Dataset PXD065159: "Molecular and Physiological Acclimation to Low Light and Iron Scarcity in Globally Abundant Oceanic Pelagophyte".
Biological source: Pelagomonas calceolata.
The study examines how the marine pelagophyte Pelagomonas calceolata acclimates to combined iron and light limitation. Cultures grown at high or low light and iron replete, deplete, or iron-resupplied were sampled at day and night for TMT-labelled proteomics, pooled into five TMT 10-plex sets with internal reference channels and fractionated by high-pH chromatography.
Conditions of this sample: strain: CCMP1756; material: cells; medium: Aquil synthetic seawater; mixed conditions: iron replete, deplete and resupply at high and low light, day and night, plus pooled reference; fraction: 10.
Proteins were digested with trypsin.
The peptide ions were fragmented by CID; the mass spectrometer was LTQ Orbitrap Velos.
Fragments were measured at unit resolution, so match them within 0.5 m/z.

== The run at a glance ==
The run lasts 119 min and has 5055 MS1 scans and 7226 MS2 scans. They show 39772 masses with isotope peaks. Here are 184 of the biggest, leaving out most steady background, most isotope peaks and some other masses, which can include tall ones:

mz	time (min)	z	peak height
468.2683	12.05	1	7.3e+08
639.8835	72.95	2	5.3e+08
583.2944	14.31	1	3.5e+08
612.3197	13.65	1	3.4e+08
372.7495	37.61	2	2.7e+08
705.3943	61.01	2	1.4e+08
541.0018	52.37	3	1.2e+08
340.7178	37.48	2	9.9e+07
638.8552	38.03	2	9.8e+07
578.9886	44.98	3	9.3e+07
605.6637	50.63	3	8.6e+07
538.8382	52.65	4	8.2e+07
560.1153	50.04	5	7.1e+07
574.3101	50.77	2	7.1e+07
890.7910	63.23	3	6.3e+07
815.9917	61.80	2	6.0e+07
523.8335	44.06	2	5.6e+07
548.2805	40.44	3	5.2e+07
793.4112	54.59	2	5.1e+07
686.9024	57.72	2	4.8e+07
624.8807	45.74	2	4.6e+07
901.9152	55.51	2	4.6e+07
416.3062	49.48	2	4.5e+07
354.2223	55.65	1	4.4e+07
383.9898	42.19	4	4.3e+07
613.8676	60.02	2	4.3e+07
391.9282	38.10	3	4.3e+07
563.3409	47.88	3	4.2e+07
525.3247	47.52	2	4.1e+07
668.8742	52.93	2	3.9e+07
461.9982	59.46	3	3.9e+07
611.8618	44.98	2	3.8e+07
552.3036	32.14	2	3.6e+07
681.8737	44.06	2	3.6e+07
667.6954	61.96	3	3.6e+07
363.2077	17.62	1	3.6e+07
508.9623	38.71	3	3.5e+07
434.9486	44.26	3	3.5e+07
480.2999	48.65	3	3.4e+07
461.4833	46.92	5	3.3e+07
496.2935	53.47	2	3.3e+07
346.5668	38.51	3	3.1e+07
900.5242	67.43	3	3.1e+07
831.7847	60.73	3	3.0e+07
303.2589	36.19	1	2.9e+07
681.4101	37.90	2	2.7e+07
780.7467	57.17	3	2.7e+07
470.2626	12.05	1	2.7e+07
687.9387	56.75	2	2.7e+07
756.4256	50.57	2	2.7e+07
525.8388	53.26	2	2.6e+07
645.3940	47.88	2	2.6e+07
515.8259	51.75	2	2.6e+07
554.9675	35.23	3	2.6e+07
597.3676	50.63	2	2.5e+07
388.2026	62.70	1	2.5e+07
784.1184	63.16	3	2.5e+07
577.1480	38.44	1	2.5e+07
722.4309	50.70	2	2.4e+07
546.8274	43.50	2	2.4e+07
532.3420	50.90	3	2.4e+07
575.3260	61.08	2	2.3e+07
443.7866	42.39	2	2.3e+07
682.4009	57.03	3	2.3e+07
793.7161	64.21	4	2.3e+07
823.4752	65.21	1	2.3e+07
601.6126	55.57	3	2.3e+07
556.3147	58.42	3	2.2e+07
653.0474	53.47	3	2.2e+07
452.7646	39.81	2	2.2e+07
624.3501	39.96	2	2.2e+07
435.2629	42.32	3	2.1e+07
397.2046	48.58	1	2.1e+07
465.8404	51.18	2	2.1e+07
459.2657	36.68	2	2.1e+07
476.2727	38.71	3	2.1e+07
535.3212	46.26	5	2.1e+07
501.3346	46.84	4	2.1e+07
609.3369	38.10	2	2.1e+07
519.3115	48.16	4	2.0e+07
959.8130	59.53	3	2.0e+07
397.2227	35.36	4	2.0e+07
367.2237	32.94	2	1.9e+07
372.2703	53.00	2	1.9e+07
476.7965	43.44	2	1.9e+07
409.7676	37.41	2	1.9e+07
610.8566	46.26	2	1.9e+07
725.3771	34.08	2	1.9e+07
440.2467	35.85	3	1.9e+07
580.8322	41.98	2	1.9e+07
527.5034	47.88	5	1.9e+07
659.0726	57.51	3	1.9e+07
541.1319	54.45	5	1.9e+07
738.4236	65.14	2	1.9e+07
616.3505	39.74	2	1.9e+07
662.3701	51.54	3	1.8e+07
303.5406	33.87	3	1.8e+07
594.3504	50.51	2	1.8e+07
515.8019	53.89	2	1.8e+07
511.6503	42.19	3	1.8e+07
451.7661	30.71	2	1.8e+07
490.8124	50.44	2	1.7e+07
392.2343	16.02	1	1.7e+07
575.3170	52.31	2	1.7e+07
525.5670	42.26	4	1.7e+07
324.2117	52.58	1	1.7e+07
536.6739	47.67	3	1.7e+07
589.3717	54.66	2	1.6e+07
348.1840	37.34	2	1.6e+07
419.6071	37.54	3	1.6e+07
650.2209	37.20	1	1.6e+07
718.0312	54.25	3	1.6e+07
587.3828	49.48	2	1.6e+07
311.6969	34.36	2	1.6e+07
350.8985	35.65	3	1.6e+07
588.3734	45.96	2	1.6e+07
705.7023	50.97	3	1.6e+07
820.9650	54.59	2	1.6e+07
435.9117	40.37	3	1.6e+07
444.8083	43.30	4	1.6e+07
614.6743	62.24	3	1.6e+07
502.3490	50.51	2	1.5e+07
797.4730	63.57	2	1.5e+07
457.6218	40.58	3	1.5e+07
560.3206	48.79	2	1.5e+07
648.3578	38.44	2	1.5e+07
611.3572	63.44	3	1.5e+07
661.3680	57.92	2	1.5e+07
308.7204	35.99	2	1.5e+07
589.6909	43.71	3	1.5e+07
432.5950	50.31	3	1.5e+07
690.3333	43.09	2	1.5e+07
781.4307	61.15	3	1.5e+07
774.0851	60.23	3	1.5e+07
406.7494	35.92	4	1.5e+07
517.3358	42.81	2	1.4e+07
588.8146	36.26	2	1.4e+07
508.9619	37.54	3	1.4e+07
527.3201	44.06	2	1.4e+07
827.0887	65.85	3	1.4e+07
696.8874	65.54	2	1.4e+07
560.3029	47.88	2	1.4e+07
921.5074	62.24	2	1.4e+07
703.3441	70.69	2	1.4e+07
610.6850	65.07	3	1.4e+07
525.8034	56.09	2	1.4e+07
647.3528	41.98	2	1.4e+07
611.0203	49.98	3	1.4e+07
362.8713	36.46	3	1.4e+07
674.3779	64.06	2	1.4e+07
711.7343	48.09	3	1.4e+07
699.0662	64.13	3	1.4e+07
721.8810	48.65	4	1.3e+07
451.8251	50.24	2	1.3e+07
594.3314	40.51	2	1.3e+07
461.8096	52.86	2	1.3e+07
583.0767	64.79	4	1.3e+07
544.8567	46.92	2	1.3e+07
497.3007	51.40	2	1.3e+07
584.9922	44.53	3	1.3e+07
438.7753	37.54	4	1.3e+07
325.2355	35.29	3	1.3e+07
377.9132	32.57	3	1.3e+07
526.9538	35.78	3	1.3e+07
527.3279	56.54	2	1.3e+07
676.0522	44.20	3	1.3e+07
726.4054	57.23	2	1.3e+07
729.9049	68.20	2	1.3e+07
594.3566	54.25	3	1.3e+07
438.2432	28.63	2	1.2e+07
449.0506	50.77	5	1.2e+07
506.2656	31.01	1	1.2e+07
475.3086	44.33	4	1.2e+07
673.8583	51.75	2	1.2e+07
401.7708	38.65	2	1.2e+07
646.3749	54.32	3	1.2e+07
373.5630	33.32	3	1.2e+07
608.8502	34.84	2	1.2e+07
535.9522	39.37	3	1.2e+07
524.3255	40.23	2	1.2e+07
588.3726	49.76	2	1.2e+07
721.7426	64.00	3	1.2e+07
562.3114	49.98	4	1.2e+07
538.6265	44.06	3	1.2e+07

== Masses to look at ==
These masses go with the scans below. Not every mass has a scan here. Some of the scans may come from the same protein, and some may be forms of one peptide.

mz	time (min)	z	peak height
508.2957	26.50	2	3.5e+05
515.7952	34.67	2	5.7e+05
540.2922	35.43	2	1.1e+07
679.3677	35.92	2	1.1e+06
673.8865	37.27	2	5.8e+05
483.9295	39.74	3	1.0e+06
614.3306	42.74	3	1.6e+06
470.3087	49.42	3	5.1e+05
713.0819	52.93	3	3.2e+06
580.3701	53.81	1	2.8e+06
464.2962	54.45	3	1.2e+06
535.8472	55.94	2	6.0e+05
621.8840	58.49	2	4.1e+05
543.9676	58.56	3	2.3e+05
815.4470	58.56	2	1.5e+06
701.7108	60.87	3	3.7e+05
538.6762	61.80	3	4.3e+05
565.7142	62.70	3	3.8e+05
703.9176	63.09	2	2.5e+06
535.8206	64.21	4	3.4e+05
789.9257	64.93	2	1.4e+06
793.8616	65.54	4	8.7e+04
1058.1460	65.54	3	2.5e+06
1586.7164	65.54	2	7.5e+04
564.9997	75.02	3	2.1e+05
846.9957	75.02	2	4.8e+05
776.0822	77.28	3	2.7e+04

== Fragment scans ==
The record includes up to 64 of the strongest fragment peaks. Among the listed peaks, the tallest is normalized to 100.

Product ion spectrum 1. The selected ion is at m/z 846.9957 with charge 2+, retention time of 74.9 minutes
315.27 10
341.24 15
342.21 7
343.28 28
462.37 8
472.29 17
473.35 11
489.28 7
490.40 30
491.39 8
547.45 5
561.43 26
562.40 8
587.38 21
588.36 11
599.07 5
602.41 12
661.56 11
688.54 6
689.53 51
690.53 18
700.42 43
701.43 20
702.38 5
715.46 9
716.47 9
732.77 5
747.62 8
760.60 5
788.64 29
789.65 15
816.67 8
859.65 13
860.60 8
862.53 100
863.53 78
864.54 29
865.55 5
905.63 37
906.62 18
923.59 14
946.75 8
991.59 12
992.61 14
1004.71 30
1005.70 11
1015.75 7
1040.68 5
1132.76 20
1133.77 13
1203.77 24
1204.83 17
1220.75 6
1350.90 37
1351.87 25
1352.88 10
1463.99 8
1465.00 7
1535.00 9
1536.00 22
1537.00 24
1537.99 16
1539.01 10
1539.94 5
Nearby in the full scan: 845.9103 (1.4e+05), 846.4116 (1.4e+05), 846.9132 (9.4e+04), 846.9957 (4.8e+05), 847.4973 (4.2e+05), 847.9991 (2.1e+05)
Peak labels: 547.45 y5 | 747.62 y7 +SL | 905.63 y9 +AS | 1004.71 y10 +V | 1132.76 y11 +Q | 1203.77 y12 +A | 602.41 y12++ | 1350.90 y13 +F | 343.28 b1 +(+229.16)-L | 490.40 b2 +F | 561.43 b3 +A | 689.53 b4 +Q | 788.64 b5 +V | 859.65 b6 +A | 946.75 b7 +S | 816.67 y8-H2O | 1015.75 b8-H2O | 315.27 a1 | 462.37 a2 | 661.56 a4 | 760.60 a5 | 491.39 b2 13C | 562.40 b3 13C | 690.53 b4 13C | 789.65 b5 13C | 860.60 b6 13C | 906.62 y9 13C | 1005.70 y10 13C | 1133.77 y11 13C | 1204.83 y12 13C | 1351.87 y13 13C
Candidate: (+229.16)-LFAQVASSLTASLR
Match probability: 0.99
From: Tubulin alpha chain (PECAL_2P15210, A0A8J2WWD7)

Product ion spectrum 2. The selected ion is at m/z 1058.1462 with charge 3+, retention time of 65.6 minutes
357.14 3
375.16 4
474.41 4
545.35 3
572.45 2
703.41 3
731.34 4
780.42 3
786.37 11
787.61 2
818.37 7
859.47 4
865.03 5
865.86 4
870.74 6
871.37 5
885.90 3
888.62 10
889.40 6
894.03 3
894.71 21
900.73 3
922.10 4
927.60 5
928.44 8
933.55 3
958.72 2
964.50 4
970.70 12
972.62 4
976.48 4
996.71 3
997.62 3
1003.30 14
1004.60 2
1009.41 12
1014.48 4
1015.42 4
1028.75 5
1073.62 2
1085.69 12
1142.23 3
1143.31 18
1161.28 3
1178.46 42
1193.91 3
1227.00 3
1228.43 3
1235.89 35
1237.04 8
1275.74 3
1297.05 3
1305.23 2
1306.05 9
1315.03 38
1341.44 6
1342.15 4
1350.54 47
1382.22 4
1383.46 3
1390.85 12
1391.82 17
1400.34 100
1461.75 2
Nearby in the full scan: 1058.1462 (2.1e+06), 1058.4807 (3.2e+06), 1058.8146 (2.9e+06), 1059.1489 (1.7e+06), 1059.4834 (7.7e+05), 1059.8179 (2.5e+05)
Peak labels: 375.16 y3 +QDL | 545.35 y5 +AV | 703.41 y7 +GT | 818.37 y8 +D | 1003.30 y10 +NA | 1193.91 y22++ | 572.45 b3 +(+229.16)-DNL | 786.37 b5 +TL | 972.62 b6 +W | 1073.62 b7 +T | 1275.74 b9 +SD | 970.70 b15++ | 1085.69 b17++ +DN | 1178.46 b19++ +NA | 1235.89 b20++ +D | 1315.03 b22++ +GT | 1350.54 b23++ +A | 357.14 y3-H2O | 871.37 y9-H2O | 1390.85 b24-H2O++ | 1306.05 b22-NH3++ or b22-H2O++
Candidate: (+229.16)-DNLTLWTSDNADNNHDNNADGTAVQDL
Match probability: 0.99
From: 14-3-3 domain-containing protein (PECAL_4P08610, A0A8J2SJV0)

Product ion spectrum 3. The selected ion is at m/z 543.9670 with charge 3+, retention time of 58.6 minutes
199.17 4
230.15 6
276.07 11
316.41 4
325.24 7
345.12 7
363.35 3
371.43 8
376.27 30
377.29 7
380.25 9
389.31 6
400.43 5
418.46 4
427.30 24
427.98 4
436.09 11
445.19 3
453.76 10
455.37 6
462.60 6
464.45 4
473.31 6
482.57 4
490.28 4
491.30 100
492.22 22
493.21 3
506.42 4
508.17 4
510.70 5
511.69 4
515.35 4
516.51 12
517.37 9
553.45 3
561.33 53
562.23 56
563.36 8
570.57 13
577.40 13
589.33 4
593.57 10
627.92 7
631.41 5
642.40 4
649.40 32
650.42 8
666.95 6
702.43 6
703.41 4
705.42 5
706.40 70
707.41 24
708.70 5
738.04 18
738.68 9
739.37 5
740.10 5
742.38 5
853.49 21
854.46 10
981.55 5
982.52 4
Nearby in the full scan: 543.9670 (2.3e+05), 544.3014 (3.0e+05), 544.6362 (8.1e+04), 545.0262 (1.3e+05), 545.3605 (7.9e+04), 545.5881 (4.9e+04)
Peak labels: 376.27 y1 +K(+229.16) | 491.30 y2 +D | 562.23 y3 +A | 649.40 y4 +S | 325.24 y4++ | 389.31 y5++ +Q | 506.42 b2 +(+229.16)-YL | 577.40 b3 +A | 706.40 b4 +E | 853.49 b5 +F | 427.30 b5++ | 981.55 b6 +Q | 570.57 b8++ +SA | 627.92 b9++ +D | 473.31 y2-H2O | 631.41 y4-H2O | 380.25 y5-H2O++ | 453.76 y6-H2O++ | 561.33 b8-H2O++ | 377.29 y1 13C | 492.22 y2 13C | 563.36 y3 13C | 650.42 y4 13C | 707.41 b4 13C | 854.46 b5 13C | 982.52 b6 13C
Candidate: (+229.16)-YLAEFQSADK(+229.16)
Match probability: 0.99
From: 14-3-3 domain-containing protein (PECAL_4P08610, A0A8J2SJV0)

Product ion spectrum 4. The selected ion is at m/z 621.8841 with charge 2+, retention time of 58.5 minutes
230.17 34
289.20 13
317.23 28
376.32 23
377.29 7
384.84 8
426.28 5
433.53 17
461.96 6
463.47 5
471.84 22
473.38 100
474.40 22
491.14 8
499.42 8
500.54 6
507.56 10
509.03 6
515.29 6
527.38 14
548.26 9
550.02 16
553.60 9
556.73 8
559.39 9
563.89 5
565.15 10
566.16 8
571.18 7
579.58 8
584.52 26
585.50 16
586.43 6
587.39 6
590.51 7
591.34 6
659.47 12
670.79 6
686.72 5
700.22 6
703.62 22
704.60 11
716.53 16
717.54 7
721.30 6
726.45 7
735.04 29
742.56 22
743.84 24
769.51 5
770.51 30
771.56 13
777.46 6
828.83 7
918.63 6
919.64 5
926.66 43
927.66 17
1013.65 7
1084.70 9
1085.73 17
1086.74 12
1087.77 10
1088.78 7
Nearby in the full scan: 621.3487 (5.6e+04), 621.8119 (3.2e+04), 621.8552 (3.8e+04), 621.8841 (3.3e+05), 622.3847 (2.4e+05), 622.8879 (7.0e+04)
Peak labels: 376.32 y1 +K(+229.16) | 473.38 y2 +P | 659.47 y3 +W | 716.53 y4 +G | 926.66 y6 +PL | 317.23 b1 +(+229.16)-S | 527.38 b3 +PL | 584.52 b4 +G | 770.51 b5 +W | 289.20 a1 | 499.42 a3 | 377.29 y1 13C | 474.40 y2 13C | 717.54 y4 13C | 771.56 b5 13C | 927.66 y6 13C
Candidate: (+229.16)-SPLGWPK(+229.16)
Match probability: 0.95
From: B9 domain-containing protein 2 (PECAL_3P18770, A0A8J2SQD2)

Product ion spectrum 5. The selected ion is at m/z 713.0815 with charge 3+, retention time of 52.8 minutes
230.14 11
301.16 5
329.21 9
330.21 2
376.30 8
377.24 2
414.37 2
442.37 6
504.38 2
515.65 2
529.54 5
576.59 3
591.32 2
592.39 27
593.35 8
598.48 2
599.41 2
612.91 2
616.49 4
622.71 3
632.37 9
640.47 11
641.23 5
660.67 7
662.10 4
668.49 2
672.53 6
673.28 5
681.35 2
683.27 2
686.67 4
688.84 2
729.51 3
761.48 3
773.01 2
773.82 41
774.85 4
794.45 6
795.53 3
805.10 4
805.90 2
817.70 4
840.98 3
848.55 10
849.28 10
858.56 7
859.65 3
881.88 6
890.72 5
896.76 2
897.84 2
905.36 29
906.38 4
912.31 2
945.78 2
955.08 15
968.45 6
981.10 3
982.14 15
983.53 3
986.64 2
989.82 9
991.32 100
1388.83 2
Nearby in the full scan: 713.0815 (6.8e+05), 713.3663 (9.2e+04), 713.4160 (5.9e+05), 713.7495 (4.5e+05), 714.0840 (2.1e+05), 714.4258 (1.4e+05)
Peak labels: 376.30 y1 +K(+229.16) | 592.39 y3 +SE | 794.45 y5 +SD | 576.59 y6++ +K(+229.16) | 640.47 y7++ +Q | 761.48 y9++ +IE | 805.10 y10++ +S | 848.55 y11++ +S | 905.36 y12++ +I | 329.21 b1 +(+229.16)-V | 442.37 b2 +I | 529.54 b3 +S | 616.49 b4 +S | 729.51 b5 +I | 858.56 b6 +E | 986.64 b7 +Q | 672.53 b8++ +K(+229.16) | 773.82 b10++ +SD | 598.48 b4-H2O | 414.37 a2 | 377.24 y1 13C | 593.35 y3 13C | 795.53 y5 13C | 859.65 b6 13C
Candidate: (+229.16)-VISSIEQK(+229.16)SDSEK(+229.16)
Match probability: 0.99
From: 14-3-3 domain-containing protein (PECAL_4P08610, A0A8J2SJV0)

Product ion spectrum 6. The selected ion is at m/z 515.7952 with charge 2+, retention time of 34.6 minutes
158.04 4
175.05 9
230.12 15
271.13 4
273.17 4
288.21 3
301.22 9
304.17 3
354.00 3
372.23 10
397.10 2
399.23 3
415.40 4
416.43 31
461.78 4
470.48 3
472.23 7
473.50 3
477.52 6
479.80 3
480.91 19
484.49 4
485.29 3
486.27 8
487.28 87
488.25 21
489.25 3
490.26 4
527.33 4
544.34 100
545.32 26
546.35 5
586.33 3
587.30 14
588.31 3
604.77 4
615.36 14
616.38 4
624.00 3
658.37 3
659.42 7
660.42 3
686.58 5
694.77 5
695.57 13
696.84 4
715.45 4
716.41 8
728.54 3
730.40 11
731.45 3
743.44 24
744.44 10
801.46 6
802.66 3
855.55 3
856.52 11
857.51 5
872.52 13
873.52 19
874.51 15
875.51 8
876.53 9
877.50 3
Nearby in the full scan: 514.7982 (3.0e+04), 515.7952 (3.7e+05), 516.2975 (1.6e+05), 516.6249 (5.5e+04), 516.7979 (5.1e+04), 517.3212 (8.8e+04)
Peak labels: 175.05 y1 +R | 416.43 y3 +IQ | 544.34 y4 +Q | 659.42 y5 +D | 730.40 y6 +A | 301.22 b1 +(+229.16)-A | 372.23 b2 +A | 487.28 b3 +D | 615.36 b4 +Q | 728.54 b5 +I | 856.52 b6 +Q | 399.23 y3-NH3 | 527.33 y4-NH3 | 587.30 a4 | 488.25 b3 13C | 545.32 y4 13C | 616.38 b4 13C | 660.42 y5 13C | 731.45 y6 13C | 857.51 b6 13C
Candidate: (+229.16)-AADQIQR
Match probability: 0.40
Next best: (+229.16)-AADGAQLR, probability 0.30; (+229.16)-AENAQLR, probability 0.15

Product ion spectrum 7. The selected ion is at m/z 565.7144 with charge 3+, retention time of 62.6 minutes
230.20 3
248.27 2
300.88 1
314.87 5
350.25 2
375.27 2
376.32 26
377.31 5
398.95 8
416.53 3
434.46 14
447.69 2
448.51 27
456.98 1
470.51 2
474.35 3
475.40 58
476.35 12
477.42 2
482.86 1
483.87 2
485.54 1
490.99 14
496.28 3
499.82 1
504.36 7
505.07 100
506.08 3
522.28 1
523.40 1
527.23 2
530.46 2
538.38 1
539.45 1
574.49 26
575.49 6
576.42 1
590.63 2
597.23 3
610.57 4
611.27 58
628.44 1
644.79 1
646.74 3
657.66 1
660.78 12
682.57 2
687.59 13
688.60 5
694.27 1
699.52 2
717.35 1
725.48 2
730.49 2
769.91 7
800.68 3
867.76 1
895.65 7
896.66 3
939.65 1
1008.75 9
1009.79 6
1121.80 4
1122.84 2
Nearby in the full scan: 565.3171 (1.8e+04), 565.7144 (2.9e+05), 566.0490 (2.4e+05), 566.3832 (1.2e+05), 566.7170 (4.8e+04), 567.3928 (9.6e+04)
Peak labels: 376.32 y1 +K(+229.16) | 475.40 y2 +V | 574.49 y3 +V | 687.59 y4 +L | 800.68 y5 +L | 314.87 b3++ +(+229.16)-RLE | 398.95 b5++ +AP | 895.65 b6 +V | 448.51 b6++ | 1008.75 b7 +L | 505.07 b7++ | 1121.80 b8 +L | 611.27 b9++ +V | 660.78 b10++ +V | 377.31 y1 13C | 476.35 y2 13C | 575.49 y3 13C | 688.60 y4 13C | 896.66 b6 13C | 1009.79 b7 13C | 1122.84 b8 13C
Candidate: (+229.16)-RLEAPVLLVVK(+229.16)
Match probability: 0.99
From: DRTGG domain-containing protein (PECAL_6P11670, A0A8J2T1T5)

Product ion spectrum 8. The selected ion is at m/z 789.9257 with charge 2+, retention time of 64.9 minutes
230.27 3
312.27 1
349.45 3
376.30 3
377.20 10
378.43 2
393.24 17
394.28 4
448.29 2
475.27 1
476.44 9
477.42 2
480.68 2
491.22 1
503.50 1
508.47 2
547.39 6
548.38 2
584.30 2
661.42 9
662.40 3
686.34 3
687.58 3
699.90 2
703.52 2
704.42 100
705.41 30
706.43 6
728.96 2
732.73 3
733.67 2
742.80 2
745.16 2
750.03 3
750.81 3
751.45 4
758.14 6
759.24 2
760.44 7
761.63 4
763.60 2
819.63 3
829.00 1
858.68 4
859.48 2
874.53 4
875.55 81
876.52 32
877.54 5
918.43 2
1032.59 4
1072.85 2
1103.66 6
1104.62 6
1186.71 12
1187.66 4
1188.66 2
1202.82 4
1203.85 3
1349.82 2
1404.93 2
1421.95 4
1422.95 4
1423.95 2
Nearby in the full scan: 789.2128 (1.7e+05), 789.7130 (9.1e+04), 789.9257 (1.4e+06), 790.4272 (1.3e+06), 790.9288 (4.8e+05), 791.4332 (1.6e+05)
Peak labels: 393.24 y3 +FAR | 704.42 y6 +PVD | 1032.59 y9 +NVD | 1103.66 y10 +A | 1202.82 y11 +V | 377.20 b1 +(+229.16)-F | 476.44 b2 +V | 547.39 b3 +A | 661.42 b4 +N | 760.44 b5 +V | 875.55 b6 +D | 1186.71 b9 +PVD | 376.30 y3-NH3 | 686.34 y6-H2O | 448.29 a2 | 394.28 y3 13C | 477.42 b2 13C | 548.38 b3 13C | 662.40 b4 13C | 705.41 y6 13C | 761.63 b5 13C | 876.52 b6 13C | 1187.66 b9 13C | 1203.85 y11 13C
Candidate: (+229.16)-FVANVDPVDFAR
Match probability: 0.99
From: Glucose-6-phosphate isomerase (PCAL00307_LOCUS6560, A0A6S8T688)

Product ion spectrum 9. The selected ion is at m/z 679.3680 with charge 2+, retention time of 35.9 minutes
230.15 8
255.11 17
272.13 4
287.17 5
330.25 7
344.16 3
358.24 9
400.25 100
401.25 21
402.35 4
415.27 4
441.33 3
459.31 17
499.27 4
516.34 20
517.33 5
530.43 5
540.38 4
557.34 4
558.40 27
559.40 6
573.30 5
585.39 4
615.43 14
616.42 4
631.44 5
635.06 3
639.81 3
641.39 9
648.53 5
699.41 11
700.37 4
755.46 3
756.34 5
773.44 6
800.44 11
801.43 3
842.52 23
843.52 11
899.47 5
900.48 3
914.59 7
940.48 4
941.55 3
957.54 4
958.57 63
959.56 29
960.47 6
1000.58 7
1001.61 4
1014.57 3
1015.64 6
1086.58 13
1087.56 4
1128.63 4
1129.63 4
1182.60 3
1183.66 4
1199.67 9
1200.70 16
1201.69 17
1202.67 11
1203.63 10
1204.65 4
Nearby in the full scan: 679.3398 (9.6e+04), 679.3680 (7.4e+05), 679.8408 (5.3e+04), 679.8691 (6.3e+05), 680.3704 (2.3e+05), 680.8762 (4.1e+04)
Peak labels: 272.13 y2 +PR | 400.25 y4 +GA | 699.41 y7 +PSD | 800.44 y8 +T | 899.47 y9 +V | 1000.58 y10 +T | 287.17 b1 +(+229.16)-G | 358.24 b2 +A | 459.31 b3 +T | 558.40 b4 +V | 843.52 b7 +TPS | 958.57 b8 +D | 1015.64 b9 +G | 1086.58 b10 +A | 1183.66 b11 +P | 255.11 y2-NH3 | 585.39 y6-NH3 | 441.33 b3-H2O | 540.38 b4-H2O | 641.39 b5-H2O | 940.48 b8-H2O | 330.25 a2 | 530.43 a4 | 631.44 a5 | 401.25 y4 13C | 559.40 b4 13C | 700.37 y7 13C | 801.43 y8 13C | 900.48 y9 13C | 959.56 b8 13C | 1001.61 y10 13C | 1087.56 b10 13C
Candidate: (+229.16)-GATVTPSDGAPR
Match probability: 0.99
From: CUE domain-containing protein (PECAL_2P15530, A0A8J2WZU8)

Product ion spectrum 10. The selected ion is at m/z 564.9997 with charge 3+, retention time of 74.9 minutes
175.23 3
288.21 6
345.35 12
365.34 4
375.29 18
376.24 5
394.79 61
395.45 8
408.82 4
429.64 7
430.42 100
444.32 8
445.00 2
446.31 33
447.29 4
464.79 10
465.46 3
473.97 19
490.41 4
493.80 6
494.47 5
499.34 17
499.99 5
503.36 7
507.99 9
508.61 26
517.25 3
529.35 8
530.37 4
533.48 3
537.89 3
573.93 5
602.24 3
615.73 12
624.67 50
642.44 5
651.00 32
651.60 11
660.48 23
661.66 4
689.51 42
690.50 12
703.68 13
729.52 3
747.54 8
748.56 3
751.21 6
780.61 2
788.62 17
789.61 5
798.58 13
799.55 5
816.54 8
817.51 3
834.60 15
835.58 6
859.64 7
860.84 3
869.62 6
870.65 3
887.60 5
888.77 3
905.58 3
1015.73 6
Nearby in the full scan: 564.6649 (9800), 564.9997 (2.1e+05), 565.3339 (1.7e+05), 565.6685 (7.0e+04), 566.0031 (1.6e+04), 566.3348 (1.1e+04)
The same neutral mass as scan 1, at another charge and at about the same time. Shared peaks include scan 1's b2, b4, b5, b6, y7 and y9.
Peak labels: 175.23 y1 +R | 288.21 y2 +L | 375.29 y3 +S | 446.31 y4 +A | 660.48 y6 +LT | 747.54 y7 +S | 834.60 y8 +S | 905.58 y9 +A | 490.41 b2 +(+229.16)-LF | 689.51 b4 +AQ | 345.35 b4++ | 788.62 b5 +V | 394.79 b5++ | 859.64 b6 +A | 430.42 b6++ | 473.97 b7++ +S | 573.93 b9++ +SL | 624.67 b10++ +T | 703.68 b12++ +AS | 529.35 y5-H2O | 642.44 y6-H2O | 729.52 y7-H2O | 816.54 y8-H2O | 887.60 y9-H2O | 464.79 b7-H2O++ | 508.61 b8-H2O++ | 615.73 b10-H2O++ | 651.00 b11-H2O++ | 533.48 a3 | 376.24 y3 13C | 447.29 y4 13C | 661.66 y6 13C | 690.50 b4 13C | 748.56 y7 13C | 789.61 b5 13C | 835.58 y8 13C | 888.77 y9-H2O 13C
Candidate: (+229.16)-LFAQVASSLTASLR
Match probability: 0.99
From: Tubulin alpha chain (PECAL_2P15210, A0A8J2WWD7)

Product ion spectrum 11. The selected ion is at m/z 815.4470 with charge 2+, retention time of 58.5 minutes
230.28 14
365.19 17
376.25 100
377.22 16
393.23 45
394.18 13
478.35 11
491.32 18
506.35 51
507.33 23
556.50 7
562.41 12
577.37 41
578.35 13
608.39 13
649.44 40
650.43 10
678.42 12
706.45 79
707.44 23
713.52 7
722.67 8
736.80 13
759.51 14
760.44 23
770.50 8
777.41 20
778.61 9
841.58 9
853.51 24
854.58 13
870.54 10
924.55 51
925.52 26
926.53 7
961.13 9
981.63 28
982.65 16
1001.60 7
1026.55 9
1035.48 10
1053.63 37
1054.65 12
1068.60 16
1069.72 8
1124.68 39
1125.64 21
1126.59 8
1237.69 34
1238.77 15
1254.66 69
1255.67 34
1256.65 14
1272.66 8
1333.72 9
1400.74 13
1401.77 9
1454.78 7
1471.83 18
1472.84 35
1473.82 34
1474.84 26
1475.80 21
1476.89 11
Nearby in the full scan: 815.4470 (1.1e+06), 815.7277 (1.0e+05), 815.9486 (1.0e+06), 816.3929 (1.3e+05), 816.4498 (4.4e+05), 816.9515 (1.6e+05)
The same neutral mass as scan 3, in a different charge state and at about the same time. The peaks in common include that scan's b3, b4, b5, b6, y1, y2, y3 and y4.
Peak labels: 376.25 y1 +K(+229.16) | 491.32 y2 +D | 562.41 y3 +A | 649.44 y4 +S | 777.41 y5 +Q | 924.55 y6 +F | 1053.63 y7 +E | 1124.68 y8 +A | 1237.69 y9 +L | 393.23 b1 +(+229.16)-Y | 506.35 b2 +L | 577.37 b3 +A | 706.45 b4 +E | 853.51 b5 +F | 981.63 b6 +Q | 1068.60 b7 +S | 1254.66 b9 +AD | 759.51 y5-H2O | 760.44 y5-NH3 | 1035.48 y7-H2O | 365.19 a1 | 478.35 a2 | 678.42 a4 | 377.22 y1 13C | 394.18 b1 13C | 507.33 b2 13C | 578.35 b3 13C | 650.43 y4 13C | 707.44 b4 13C | 778.61 y5 13C | 854.58 b5 13C | 925.52 y6 13C | 982.65 b6 13C | 1054.65 y7 13C | 1069.72 b7 13C | 1125.64 y8 13C | 1238.77 y9 13C | 1255.67 b9 13C
Candidate: (+229.16)-YLAEFQSADK(+229.16)
Match probability: 0.99
From: 14-3-3 domain-containing protein (PECAL_4P08610, A0A8J2SJV0)

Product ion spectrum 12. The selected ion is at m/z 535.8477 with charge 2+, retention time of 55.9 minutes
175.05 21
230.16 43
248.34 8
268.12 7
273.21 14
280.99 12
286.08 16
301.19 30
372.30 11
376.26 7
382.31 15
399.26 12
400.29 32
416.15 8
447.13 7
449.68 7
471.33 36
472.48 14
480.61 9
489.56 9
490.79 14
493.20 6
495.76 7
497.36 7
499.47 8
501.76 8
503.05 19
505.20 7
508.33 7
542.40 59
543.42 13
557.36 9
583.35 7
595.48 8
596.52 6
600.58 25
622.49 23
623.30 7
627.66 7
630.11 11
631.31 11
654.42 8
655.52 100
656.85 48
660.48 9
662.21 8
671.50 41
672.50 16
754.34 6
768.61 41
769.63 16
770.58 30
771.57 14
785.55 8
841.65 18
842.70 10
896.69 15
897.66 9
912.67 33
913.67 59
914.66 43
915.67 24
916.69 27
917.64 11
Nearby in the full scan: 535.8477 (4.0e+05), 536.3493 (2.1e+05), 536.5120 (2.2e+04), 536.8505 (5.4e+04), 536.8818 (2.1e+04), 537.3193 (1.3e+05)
Peak labels: 175.05 y1 +R | 600.58 y5 | 671.50 y6 +A | 770.58 y7 +V | 301.19 b1 +(+229.16)-A | 400.29 b2 +V | 471.33 b3 +A | 542.40 b4 +A | 655.52 b5 +L | 768.61 b6 +L | 896.69 b7 +Q | 399.26 y3-NH3 | 583.35 y5-NH3 | 654.42 y6-NH3 | 382.31 b2-H2O | 273.21 a1 | 372.30 a2 | 472.48 b3 13C | 543.42 b4 13C | 672.50 y6 13C | 769.63 b6 13C | 771.57 y7 13C | 897.66 b7 13C
Candidate: (+229.16)-AVAALLQR
Match probability: 0.99
From: Nucleoporin Nup133/Nup155-like N-terminal domain-containing protein (PCAL00307_LOCUS15629, A0A7S4A0V2)

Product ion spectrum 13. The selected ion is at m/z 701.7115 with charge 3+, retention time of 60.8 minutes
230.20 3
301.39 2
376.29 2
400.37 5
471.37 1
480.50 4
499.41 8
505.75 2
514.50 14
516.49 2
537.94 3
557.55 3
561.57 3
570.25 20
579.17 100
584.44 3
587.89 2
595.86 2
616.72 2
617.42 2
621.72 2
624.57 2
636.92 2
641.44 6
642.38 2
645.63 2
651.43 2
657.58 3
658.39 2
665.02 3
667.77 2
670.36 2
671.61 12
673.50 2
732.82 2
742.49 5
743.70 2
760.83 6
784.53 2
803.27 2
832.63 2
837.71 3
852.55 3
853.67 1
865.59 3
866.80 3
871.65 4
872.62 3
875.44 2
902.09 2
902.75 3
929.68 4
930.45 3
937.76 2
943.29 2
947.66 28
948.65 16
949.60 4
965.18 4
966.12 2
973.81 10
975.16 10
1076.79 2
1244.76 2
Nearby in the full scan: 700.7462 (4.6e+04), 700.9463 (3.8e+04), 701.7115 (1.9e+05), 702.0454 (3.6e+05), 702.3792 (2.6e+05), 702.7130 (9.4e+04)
Peak labels: 584.44 y5 | 641.44 y6 +G | 742.49 y7 +T | 871.65 y8 +E | 514.50 y9++ +R | 579.17 y10++ +E | 852.55 y14++ | 902.09 y15++ +V | 301.39 b1 +(+229.16)-A | 400.37 b2 +V | 499.41 b3 +V | 832.63 b5 +WF | 947.66 b6 +D | 865.59 b13++ | 965.18 b15++ +QA | 570.25 y10-H2O++ or y10-NH3++ | 642.38 y6 13C | 948.65 b6 13C
Candidate: (+229.16)-AVVWFDERETGPLQAR
Match probability: 0.99
From: Nucleoporin Nup133/Nup155-like N-terminal domain-containing protein (PCAL00307_LOCUS15629, A0A7S4A0V2)

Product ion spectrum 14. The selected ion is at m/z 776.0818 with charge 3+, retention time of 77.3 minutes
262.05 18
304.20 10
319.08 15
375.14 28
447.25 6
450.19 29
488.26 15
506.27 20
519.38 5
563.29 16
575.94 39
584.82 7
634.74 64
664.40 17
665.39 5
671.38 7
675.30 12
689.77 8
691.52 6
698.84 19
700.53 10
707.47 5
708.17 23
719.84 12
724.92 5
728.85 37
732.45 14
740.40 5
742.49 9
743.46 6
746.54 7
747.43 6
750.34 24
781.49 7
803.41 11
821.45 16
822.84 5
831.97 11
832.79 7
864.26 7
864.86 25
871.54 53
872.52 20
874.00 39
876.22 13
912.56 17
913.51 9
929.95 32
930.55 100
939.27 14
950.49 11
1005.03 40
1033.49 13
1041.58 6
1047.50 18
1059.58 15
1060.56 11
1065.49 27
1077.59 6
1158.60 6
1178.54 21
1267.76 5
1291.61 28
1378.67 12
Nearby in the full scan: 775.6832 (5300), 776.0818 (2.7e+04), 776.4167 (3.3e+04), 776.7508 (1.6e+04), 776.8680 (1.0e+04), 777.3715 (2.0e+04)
Peak labels: 262.05 y2 +SR | 319.08 y3 +G | 450.19 y4 +M | 563.29 y5 +L | 664.40 y6 +T | 912.56 y8 +FT | 1059.58 y9 +F | 1158.60 y10 +V | 728.85 y13++ +PSL | 864.26 y16++ +AAE | 671.38 b5 | 742.49 b6 +A | 871.54 b7 +E | 584.82 b10++ +PSL | 1267.76 b11 +V | 634.74 b11++ | 708.17 b12++ +F | 781.49 b13++ +F | 831.97 b14++ +T | 939.27 b16++ +TL | 1005.03 b17++ +M | 1033.49 b18++ +G | 1041.58 y9-H2O | 950.49 b8-H2O | 575.94 b10-H2O++ | 698.84 b12-H2O++ | 929.95 b16-H2O++ | 665.39 y6 13C | 872.52 b7 13C | 913.51 y8 13C | 1060.56 y9 13C
Candidate: (+229.16)-AALDAAEPSLVFFTTLMGSR
Match probability: 0.99
From: NmrA-like domain-containing protein (PCAL00307_LOCUS11095, A0A7S3ZVY2)

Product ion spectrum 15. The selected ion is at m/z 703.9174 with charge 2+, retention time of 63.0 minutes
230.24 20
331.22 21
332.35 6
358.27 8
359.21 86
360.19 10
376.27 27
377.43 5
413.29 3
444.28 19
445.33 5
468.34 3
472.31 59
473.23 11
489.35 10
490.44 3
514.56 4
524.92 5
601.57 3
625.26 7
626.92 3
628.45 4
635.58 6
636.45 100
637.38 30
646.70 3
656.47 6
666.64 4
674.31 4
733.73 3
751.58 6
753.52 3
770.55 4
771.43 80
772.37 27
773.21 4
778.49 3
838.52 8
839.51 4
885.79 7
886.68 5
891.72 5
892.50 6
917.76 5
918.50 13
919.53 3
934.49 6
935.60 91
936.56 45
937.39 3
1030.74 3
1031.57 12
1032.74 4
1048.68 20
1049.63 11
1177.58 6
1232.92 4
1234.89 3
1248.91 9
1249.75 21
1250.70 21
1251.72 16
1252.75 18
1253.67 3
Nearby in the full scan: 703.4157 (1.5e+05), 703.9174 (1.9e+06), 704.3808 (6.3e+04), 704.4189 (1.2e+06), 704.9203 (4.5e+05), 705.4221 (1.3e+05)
Peak labels: 376.27 y1 +K(+229.16) | 489.35 y2 +L | 636.45 y3 +F | 751.58 y4 +D | 838.52 y5 +S | 935.60 y6 +P | 468.34 y6++ | 1048.68 y7 +L | 524.92 y7++ | 359.21 b1 +(+229.16)-E | 472.31 b2 +L | 656.47 b4 +PS | 771.43 b5 +D | 918.50 b6 +F | 1031.57 b7 +L | 358.27 y1-H2O | 753.52 b5-H2O | 331.22 a1 | 444.28 a2 | 628.45 a4 | 360.19 b1 13C | 377.43 y1 13C | 473.23 b2 13C | 490.44 y2 13C | 637.38 y3 13C | 772.37 b5 13C | 839.51 y5 13C | 919.53 b6 13C | 936.56 y6 13C | 1032.74 b7 13C | 1049.63 y7 13C
Candidate: (+229.16)-ELPSDFLK(+229.16)
Match probability: 0.99
From: Uncharacterized protein (PECAL_3P25720, A0A8J2WZN8)

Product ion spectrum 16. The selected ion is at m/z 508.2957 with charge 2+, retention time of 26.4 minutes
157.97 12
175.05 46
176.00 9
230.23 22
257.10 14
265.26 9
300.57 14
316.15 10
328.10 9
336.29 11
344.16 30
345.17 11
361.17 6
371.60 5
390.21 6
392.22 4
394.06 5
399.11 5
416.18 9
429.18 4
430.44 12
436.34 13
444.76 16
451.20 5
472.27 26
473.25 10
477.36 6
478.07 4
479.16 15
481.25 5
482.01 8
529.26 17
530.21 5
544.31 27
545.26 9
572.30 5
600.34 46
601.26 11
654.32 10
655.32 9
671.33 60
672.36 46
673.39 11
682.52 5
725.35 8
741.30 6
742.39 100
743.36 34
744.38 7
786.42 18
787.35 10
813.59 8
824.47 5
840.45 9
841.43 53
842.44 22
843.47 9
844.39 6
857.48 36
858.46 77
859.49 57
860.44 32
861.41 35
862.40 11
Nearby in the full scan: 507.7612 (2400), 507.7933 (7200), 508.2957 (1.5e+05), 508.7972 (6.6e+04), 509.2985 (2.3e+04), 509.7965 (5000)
Peak labels: 175.05 y1 +R | 345.17 y3 +AV | 416.18 y4 +A | 544.31 y6 +GA | 672.36 y7 +Q | 344.16 b1 +(+229.16)-N | 472.27 b2 +Q | 529.26 b3 +G | 600.34 b4 +A | 671.33 b5 +A | 742.39 b6 +A | 841.43 b7 +V | 257.10 y2-NH3 | 399.11 y4-NH3 | 654.32 b5-NH3 | 725.35 b6-NH3 | 824.47 b7-NH3 | 316.15 a1 | 572.30 a4 | 473.25 b2 13C | 530.21 b3 13C | 545.26 y6 13C | 601.26 b4 13C | 673.39 y7 13C | 743.36 b6 13C | 842.44 b7 13C
Candidate: (+229.16)-NQGAAAVR
Match probability: 0.99
From: Nucleoporin Nup133/Nup155-like N-terminal domain-containing protein (PCAL00307_LOCUS15629, A0A7S4A0V2)

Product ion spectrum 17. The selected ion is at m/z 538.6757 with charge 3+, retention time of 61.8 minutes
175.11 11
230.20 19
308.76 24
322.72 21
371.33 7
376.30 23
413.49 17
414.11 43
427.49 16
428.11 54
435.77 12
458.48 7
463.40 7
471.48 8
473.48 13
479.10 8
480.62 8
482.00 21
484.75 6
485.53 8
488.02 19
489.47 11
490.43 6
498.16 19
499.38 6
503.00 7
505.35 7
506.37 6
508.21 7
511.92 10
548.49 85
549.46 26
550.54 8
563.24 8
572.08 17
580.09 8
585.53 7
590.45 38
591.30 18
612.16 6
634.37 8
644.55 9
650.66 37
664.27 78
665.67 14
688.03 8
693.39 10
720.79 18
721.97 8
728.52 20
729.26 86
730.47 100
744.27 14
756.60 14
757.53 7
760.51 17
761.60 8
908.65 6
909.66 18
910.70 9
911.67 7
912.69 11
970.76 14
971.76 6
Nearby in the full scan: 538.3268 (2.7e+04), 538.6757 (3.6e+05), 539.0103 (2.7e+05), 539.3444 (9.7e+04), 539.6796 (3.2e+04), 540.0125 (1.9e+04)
Peak labels: 175.11 y1 +R | 548.49 y4 +IFL | 760.51 y6 +PD | 970.76 y8 +PL | 644.55 b2 +(+229.16)-GK(+229.16) | 322.72 b2++ | 371.33 b3++ +P | 428.11 b4++ +L | 590.45 b7++ +PDI | 720.79 b9++ +FL | 664.27 y9++ or b8++ | 549.46 y4 13C | 761.60 y6 13C | 971.76 y8 13C
Candidate: (+229.16)-GK(+229.16)PLPDIFLR
Match probability: 0.55
From: Uncharacterized protein (PECAL_2P16600, A0A8J2WV67), if the peptide is right

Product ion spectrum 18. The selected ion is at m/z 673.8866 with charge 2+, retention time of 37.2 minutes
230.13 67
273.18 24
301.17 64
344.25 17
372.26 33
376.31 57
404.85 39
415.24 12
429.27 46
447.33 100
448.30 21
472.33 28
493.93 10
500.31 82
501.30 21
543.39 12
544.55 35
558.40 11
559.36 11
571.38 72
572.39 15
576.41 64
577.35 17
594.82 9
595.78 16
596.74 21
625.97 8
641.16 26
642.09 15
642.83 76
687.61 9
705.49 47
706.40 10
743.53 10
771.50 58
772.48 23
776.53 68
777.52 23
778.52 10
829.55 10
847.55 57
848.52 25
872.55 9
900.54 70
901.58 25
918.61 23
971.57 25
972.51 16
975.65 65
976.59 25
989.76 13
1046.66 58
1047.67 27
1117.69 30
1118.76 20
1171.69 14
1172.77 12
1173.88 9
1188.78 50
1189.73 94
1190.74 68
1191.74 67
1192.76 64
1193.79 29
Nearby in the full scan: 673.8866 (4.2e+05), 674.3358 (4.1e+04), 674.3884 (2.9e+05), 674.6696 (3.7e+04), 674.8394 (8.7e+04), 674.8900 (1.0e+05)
Peak labels: 376.31 y1 +K(+229.16) | 447.33 y2 +A | 576.41 y3 +E | 705.49 y4 +E | 776.53 y5 +A | 847.55 y6 +A | 918.61 y7 +A | 975.65 y8 +G | 1046.66 y9 +A | 301.17 b1 +(+229.16)-A | 372.26 b2 +A | 429.27 b3 +G | 500.31 b4 +A | 571.38 b5 +A | 771.50 b7 +AE | 900.54 b8 +E | 971.57 b9 +A | 558.40 y3-H2O | 559.36 y3-NH3 | 829.55 y6-H2O | 273.18 a1 | 344.25 a2 | 472.33 a4 | 543.39 a5 | 743.53 a7 | 872.55 a8 | 448.30 y2 13C | 501.30 b4 13C | 572.39 b5 13C | 577.35 y3 13C | 706.40 y4 13C | 772.48 b7 13C | 777.52 y5 13C | 848.52 y6 13C | 972.51 b9 13C | 976.59 y8 13C | 1047.67 y9 13C
Candidate: (+229.16)-AAGAAAEEAK(+229.16)
Match probability: 0.99
From: Ribosome recycling factor domain-containing protein (PECAL_4P21850, A0A8J2SVV6)

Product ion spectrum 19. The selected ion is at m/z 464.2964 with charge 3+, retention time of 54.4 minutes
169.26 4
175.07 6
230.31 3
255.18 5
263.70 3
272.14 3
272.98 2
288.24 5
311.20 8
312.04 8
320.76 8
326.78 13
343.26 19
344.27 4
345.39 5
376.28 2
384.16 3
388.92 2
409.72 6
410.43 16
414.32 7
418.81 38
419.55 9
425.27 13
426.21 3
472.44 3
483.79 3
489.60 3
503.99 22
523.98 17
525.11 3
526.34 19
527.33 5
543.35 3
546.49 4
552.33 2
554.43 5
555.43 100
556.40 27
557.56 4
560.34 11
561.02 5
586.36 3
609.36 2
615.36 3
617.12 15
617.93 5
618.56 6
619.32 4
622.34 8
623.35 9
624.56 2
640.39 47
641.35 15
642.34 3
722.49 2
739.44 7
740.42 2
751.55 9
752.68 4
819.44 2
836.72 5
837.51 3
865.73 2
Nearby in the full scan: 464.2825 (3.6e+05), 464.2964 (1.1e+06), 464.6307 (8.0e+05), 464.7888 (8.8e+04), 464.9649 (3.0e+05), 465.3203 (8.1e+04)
Peak labels: 175.07 y1 +R | 288.24 y2 +I | 425.27 y3 +H | 526.34 y4 +T | 640.39 y5 +N | 320.76 y5++ | 739.44 y6 +V | 418.81 y7++ +P | 343.26 b1 +(+229.16)-L | 555.43 b3 +VL | 326.78 b4++ +P | 751.55 b5 +V | 376.28 b5++ | 865.73 b6 +N | 483.79 b7++ +T | 552.33 b8++ +H | 622.34 y5-H2O | 623.35 y5-NH3 | 414.32 a2 | 426.21 y3 13C | 556.40 b3 13C | 641.35 y5 13C | 740.42 y6 13C | 752.68 b5 13C
Candidate: (+229.16)-LVLPVNTHIR
Match probability: 0.99
From: Cytochrome c oxidase subunit 2 (cox2, A0A7U0KSM6)

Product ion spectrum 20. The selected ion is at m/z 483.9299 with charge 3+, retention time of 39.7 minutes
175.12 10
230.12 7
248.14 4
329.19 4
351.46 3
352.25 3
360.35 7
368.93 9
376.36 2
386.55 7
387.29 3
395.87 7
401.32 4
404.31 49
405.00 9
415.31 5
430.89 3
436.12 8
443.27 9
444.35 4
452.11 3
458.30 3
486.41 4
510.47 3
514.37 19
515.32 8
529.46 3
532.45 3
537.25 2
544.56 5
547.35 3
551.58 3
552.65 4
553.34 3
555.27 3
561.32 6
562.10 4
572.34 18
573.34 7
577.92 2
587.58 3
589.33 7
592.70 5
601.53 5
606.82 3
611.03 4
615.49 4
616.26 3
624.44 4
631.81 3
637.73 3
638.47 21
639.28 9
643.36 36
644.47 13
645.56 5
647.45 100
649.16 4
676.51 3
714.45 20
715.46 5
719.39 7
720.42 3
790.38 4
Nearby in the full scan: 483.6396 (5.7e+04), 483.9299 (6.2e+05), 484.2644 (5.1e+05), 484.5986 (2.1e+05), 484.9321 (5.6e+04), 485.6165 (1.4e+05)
Peak labels: 175.12 y1 +R | 589.33 y5 | 368.93 y6++ +F | 404.31 y7++ +A | 561.32 y10++ +NAE | 329.19 b1 +(+229.16)-V | 443.27 b2 +N | 514.37 b3 +A | 643.36 b4 +E | 714.45 b5 +A | 638.47 b10++ | 572.34 y5-NH3 | 415.31 a2 | 573.34 y5-NH3 13C | 644.47 b4 13C | 715.46 b5 13C
Candidate: (+229.16)-VNAEAFGNSRR
Match probability: 0.99
From: Uncharacterized protein (PECAL_3P25720, A0A8J2WZN8)

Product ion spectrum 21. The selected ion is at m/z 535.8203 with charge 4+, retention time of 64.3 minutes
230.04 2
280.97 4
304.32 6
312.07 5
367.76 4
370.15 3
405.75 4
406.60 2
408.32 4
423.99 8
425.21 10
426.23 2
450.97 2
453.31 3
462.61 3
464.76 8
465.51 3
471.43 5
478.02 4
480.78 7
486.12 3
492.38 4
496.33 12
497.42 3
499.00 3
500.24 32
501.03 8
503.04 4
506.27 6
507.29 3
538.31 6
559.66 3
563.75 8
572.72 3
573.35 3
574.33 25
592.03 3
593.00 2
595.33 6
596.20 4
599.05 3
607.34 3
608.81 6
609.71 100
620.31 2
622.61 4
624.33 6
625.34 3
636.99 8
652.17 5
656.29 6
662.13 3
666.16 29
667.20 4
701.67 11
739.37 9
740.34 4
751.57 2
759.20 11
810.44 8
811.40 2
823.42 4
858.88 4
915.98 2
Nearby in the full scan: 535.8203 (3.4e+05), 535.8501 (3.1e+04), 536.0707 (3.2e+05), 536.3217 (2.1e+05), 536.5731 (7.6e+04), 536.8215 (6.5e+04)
Peak labels: 312.07 y2 +HR | 425.21 y3 +L | 496.33 y4 +A | 624.33 y5 +Q | 739.37 y6 +D | 810.44 y7 +A | 405.75 y7++ | 574.33 b6++ | 609.71 b7++ +A | 666.16 b8++ +I | 701.67 b9++ +A | 759.20 b10++ +D | 607.34 y5-NH3 | 426.23 y3 13C | 497.42 y4 13C | 625.34 y5 13C | 740.34 y6 13C | 811.40 y7 13C
Candidate: (+229.16)-FK(+229.16)ILDAAIADQALHR
Match probability: 0.99
From: Tr-type G domain-containing protein (PECAL_3P12830, A0A8J2WWJ5)

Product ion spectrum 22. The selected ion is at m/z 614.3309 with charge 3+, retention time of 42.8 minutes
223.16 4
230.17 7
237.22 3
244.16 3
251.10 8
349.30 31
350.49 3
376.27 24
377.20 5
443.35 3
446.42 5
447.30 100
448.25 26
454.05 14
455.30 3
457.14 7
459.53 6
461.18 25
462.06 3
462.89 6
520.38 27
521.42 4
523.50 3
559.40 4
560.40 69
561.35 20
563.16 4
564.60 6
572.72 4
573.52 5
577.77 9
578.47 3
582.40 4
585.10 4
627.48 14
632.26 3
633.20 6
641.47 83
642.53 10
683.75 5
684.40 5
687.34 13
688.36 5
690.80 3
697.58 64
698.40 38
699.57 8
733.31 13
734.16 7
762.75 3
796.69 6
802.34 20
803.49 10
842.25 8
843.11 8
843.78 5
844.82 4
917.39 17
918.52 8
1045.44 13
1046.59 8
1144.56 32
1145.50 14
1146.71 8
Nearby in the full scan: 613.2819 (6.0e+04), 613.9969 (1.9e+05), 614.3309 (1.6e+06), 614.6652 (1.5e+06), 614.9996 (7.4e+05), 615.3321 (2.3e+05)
Peak labels: 376.27 y1 +K(+229.16) | 447.30 y2 +A | 560.40 y3 +L | 697.58 y4 +H | 349.30 y4++ | 462.89 y6++ +QV | 520.38 y7++ +D | 577.77 y8++ +D | 690.80 y10++ +PE | 687.34 b5 | 802.34 b6 +D | 917.39 b7 +D | 1045.44 b8 +Q | 1144.56 b9 +V | 572.72 b9++ | 641.47 b10++ +H | 733.31 b12++ +LA | 461.18 b3 or y10+++ | 377.20 y1 13C | 448.25 y2 13C | 561.35 y3 13C | 688.36 b5 13C | 698.40 y4 13C | 803.49 b6 13C | 918.52 b7 13C | 1046.59 b8 13C | 1145.50 b9 13C
Candidate: (+229.16)-SGSPEDDQVHLAK(+229.16)
Match probability: 0.99
From: Uncharacterized protein (PCAL00307_LOCUS17706, A0A7S4A3C7)

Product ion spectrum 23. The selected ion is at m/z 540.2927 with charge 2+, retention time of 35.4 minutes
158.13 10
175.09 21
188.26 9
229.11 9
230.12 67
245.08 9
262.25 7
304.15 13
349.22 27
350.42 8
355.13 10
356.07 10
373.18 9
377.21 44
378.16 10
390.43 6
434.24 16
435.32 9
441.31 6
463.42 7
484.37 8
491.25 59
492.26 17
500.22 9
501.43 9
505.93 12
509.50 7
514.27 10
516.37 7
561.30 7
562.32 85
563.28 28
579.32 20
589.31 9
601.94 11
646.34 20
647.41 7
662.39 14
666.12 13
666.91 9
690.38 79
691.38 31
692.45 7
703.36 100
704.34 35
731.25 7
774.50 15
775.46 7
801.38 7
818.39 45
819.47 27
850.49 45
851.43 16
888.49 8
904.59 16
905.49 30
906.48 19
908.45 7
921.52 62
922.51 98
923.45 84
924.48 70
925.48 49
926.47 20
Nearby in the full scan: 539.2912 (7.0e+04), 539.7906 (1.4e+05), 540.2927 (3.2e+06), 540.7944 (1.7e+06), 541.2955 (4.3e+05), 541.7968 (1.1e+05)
Peak labels: 175.09 y1 +R | 262.25 y2 +S | 589.31 y5 +AQQ | 646.34 y6 +G | 703.36 y7 +G | 377.21 b1 +(+229.16)-F | 434.24 b2 +G | 491.25 b3 +G | 562.32 b4 +A | 690.38 b5 +Q | 818.39 b6 +Q | 905.49 b7 +S | 158.13 y1-NH3 | 245.08 y2-NH3 | 373.18 y3-NH3 | 500.22 y4-H2O | 801.38 b6-NH3 | 888.49 b7-NH3 | 349.22 a1 | 463.42 a3 | 662.39 a5 | 378.16 b1 13C | 492.26 b3 13C | 563.28 b4 13C | 647.41 y6 13C | 691.38 b5 13C | 704.34 y7 13C | 819.47 b6 13C | 906.48 b7 13C
Candidate: (+229.16)-FGGAQQSR
Match probability: 0.99
From: Nascent polypeptide-associated complex subunit beta (PECAL_4P08620, A0A8J2WZC4)

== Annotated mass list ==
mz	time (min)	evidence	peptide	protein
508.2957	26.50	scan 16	(+229.16)-NQGAAAVR	Nucleoporin Nup133/Nup155-like N-terminal domain-containing protein (A0A7S4A0V2)
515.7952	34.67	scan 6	(+229.16)-AADQIQR (only a guess)	-
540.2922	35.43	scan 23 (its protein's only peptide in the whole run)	(+229.16)-FGGAQQSR	Nascent polypeptide-associated complex subunit beta (A0A8J2WZC4) (rests on one peptide)
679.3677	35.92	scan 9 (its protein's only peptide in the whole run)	(+229.16)-GATVTPSDGAPR	CUE domain-containing protein (A0A8J2WZU8) (rests on one peptide)
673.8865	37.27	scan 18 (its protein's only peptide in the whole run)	(+229.16)-AAGAAAEEAK(+229.16)	Ribosome recycling factor domain-containing protein (A0A8J2SVV6) (rests on one peptide)
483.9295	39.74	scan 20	(+229.16)-VNAEAFGNSRR	Uncharacterized protein (A0A8J2WZN8)
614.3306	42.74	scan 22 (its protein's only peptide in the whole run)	(+229.16)-SGSPEDDQVHLAK(+229.16)	Uncharacterized protein (A0A7S4A3C7) (rests on one peptide)
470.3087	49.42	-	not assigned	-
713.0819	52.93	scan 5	(+229.16)-VISSIEQK(+229.16)SDSEK(+229.16)	14-3-3 domain-containing protein (A0A8J2SJV0)
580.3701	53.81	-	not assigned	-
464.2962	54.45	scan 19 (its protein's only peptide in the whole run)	(+229.16)-LVLPVNTHIR	cox2 (rests on one peptide)
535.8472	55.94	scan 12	(+229.16)-AVAALLQR	Nucleoporin Nup133/Nup155-like N-terminal domain-containing protein (A0A7S4A0V2)
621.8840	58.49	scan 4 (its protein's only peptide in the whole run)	(+229.16)-SPLGWPK(+229.16)	B9 domain-containing protein 2 (A0A8J2SQD2) (rests on one peptide)
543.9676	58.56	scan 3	(+229.16)-YLAEFQSADK(+229.16)	14-3-3 domain-containing protein (A0A8J2SJV0)
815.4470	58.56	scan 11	(+229.16)-YLAEFQSADK(+229.16)	14-3-3 domain-containing protein (A0A8J2SJV0)
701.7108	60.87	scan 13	(+229.16)-AVVWFDERETGPLQAR	Nucleoporin Nup133/Nup155-like N-terminal domain-containing protein (A0A7S4A0V2)
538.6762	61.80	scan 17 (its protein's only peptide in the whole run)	(+229.16)-GK(+229.16)PLPDIFLR (uncertain)	Uncharacterized protein (A0A8J2WV67), if the peptide is right (rests on one peptide)
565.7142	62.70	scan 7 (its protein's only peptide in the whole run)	(+229.16)-RLEAPVLLVVK(+229.16)	DRTGG domain-containing protein (A0A8J2T1T5) (rests on one peptide)
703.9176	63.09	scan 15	(+229.16)-ELPSDFLK(+229.16)	Uncharacterized protein (A0A8J2WZN8)
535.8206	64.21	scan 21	(+229.16)-FK(+229.16)ILDAAIADQALHR	Tr-type G domain-containing protein (A0A8J2WWJ5)
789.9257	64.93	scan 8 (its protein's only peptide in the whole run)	(+229.16)-FVANVDPVDFAR	Glucose-6-phosphate isomerase (A0A6S8T688) (rests on one peptide)
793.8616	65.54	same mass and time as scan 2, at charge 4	(+229.16)-DNLTLWTSDNADNNHDNNADGTAVQDL	14-3-3 domain-containing protein (A0A8J2SJV0)
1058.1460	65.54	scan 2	(+229.16)-DNLTLWTSDNADNNHDNNADGTAVQDL	14-3-3 domain-containing protein (A0A8J2SJV0)
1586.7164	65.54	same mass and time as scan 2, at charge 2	(+229.16)-DNLTLWTSDNADNNHDNNADGTAVQDL	14-3-3 domain-containing protein (A0A8J2SJV0)
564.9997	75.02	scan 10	(+229.16)-LFAQVASSLTASLR	Tubulin alpha chain (A0A8J2WWD7)
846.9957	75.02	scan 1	(+229.16)-LFAQVASSLTASLR	Tubulin alpha chain (A0A8J2WWD7)
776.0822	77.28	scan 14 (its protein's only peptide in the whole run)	(+229.16)-AALDAAEPSLVFFTTLMGSR	NmrA-like domain-containing protein (A0A7S3ZVY2) (rests on one peptide)

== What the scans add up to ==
- Scans 2, 3, 5 and 11: 3 peptides of 14-3-3 domain-containing protein (PECAL_4P08610, A0A8J2SJV0). These scans cover residues 65-77, 130-139 and 225-251 of its 251 residues.
- Scans 12, 13 and 16: 3 peptides of Nucleoporin Nup133/Nup155-like N-terminal domain-containing protein (PCAL00307_LOCUS15629, A0A7S4A0V2). These scans cover residues 913-928, 1209-1216 and 1596-1603 of its 1731 residues.
- Scans 15 and 20: 2 peptides of Uncharacterized protein (PECAL_3P25720, A0A8J2WZN8). These scans cover residues 49-59 and 63-70 of its 306 residues.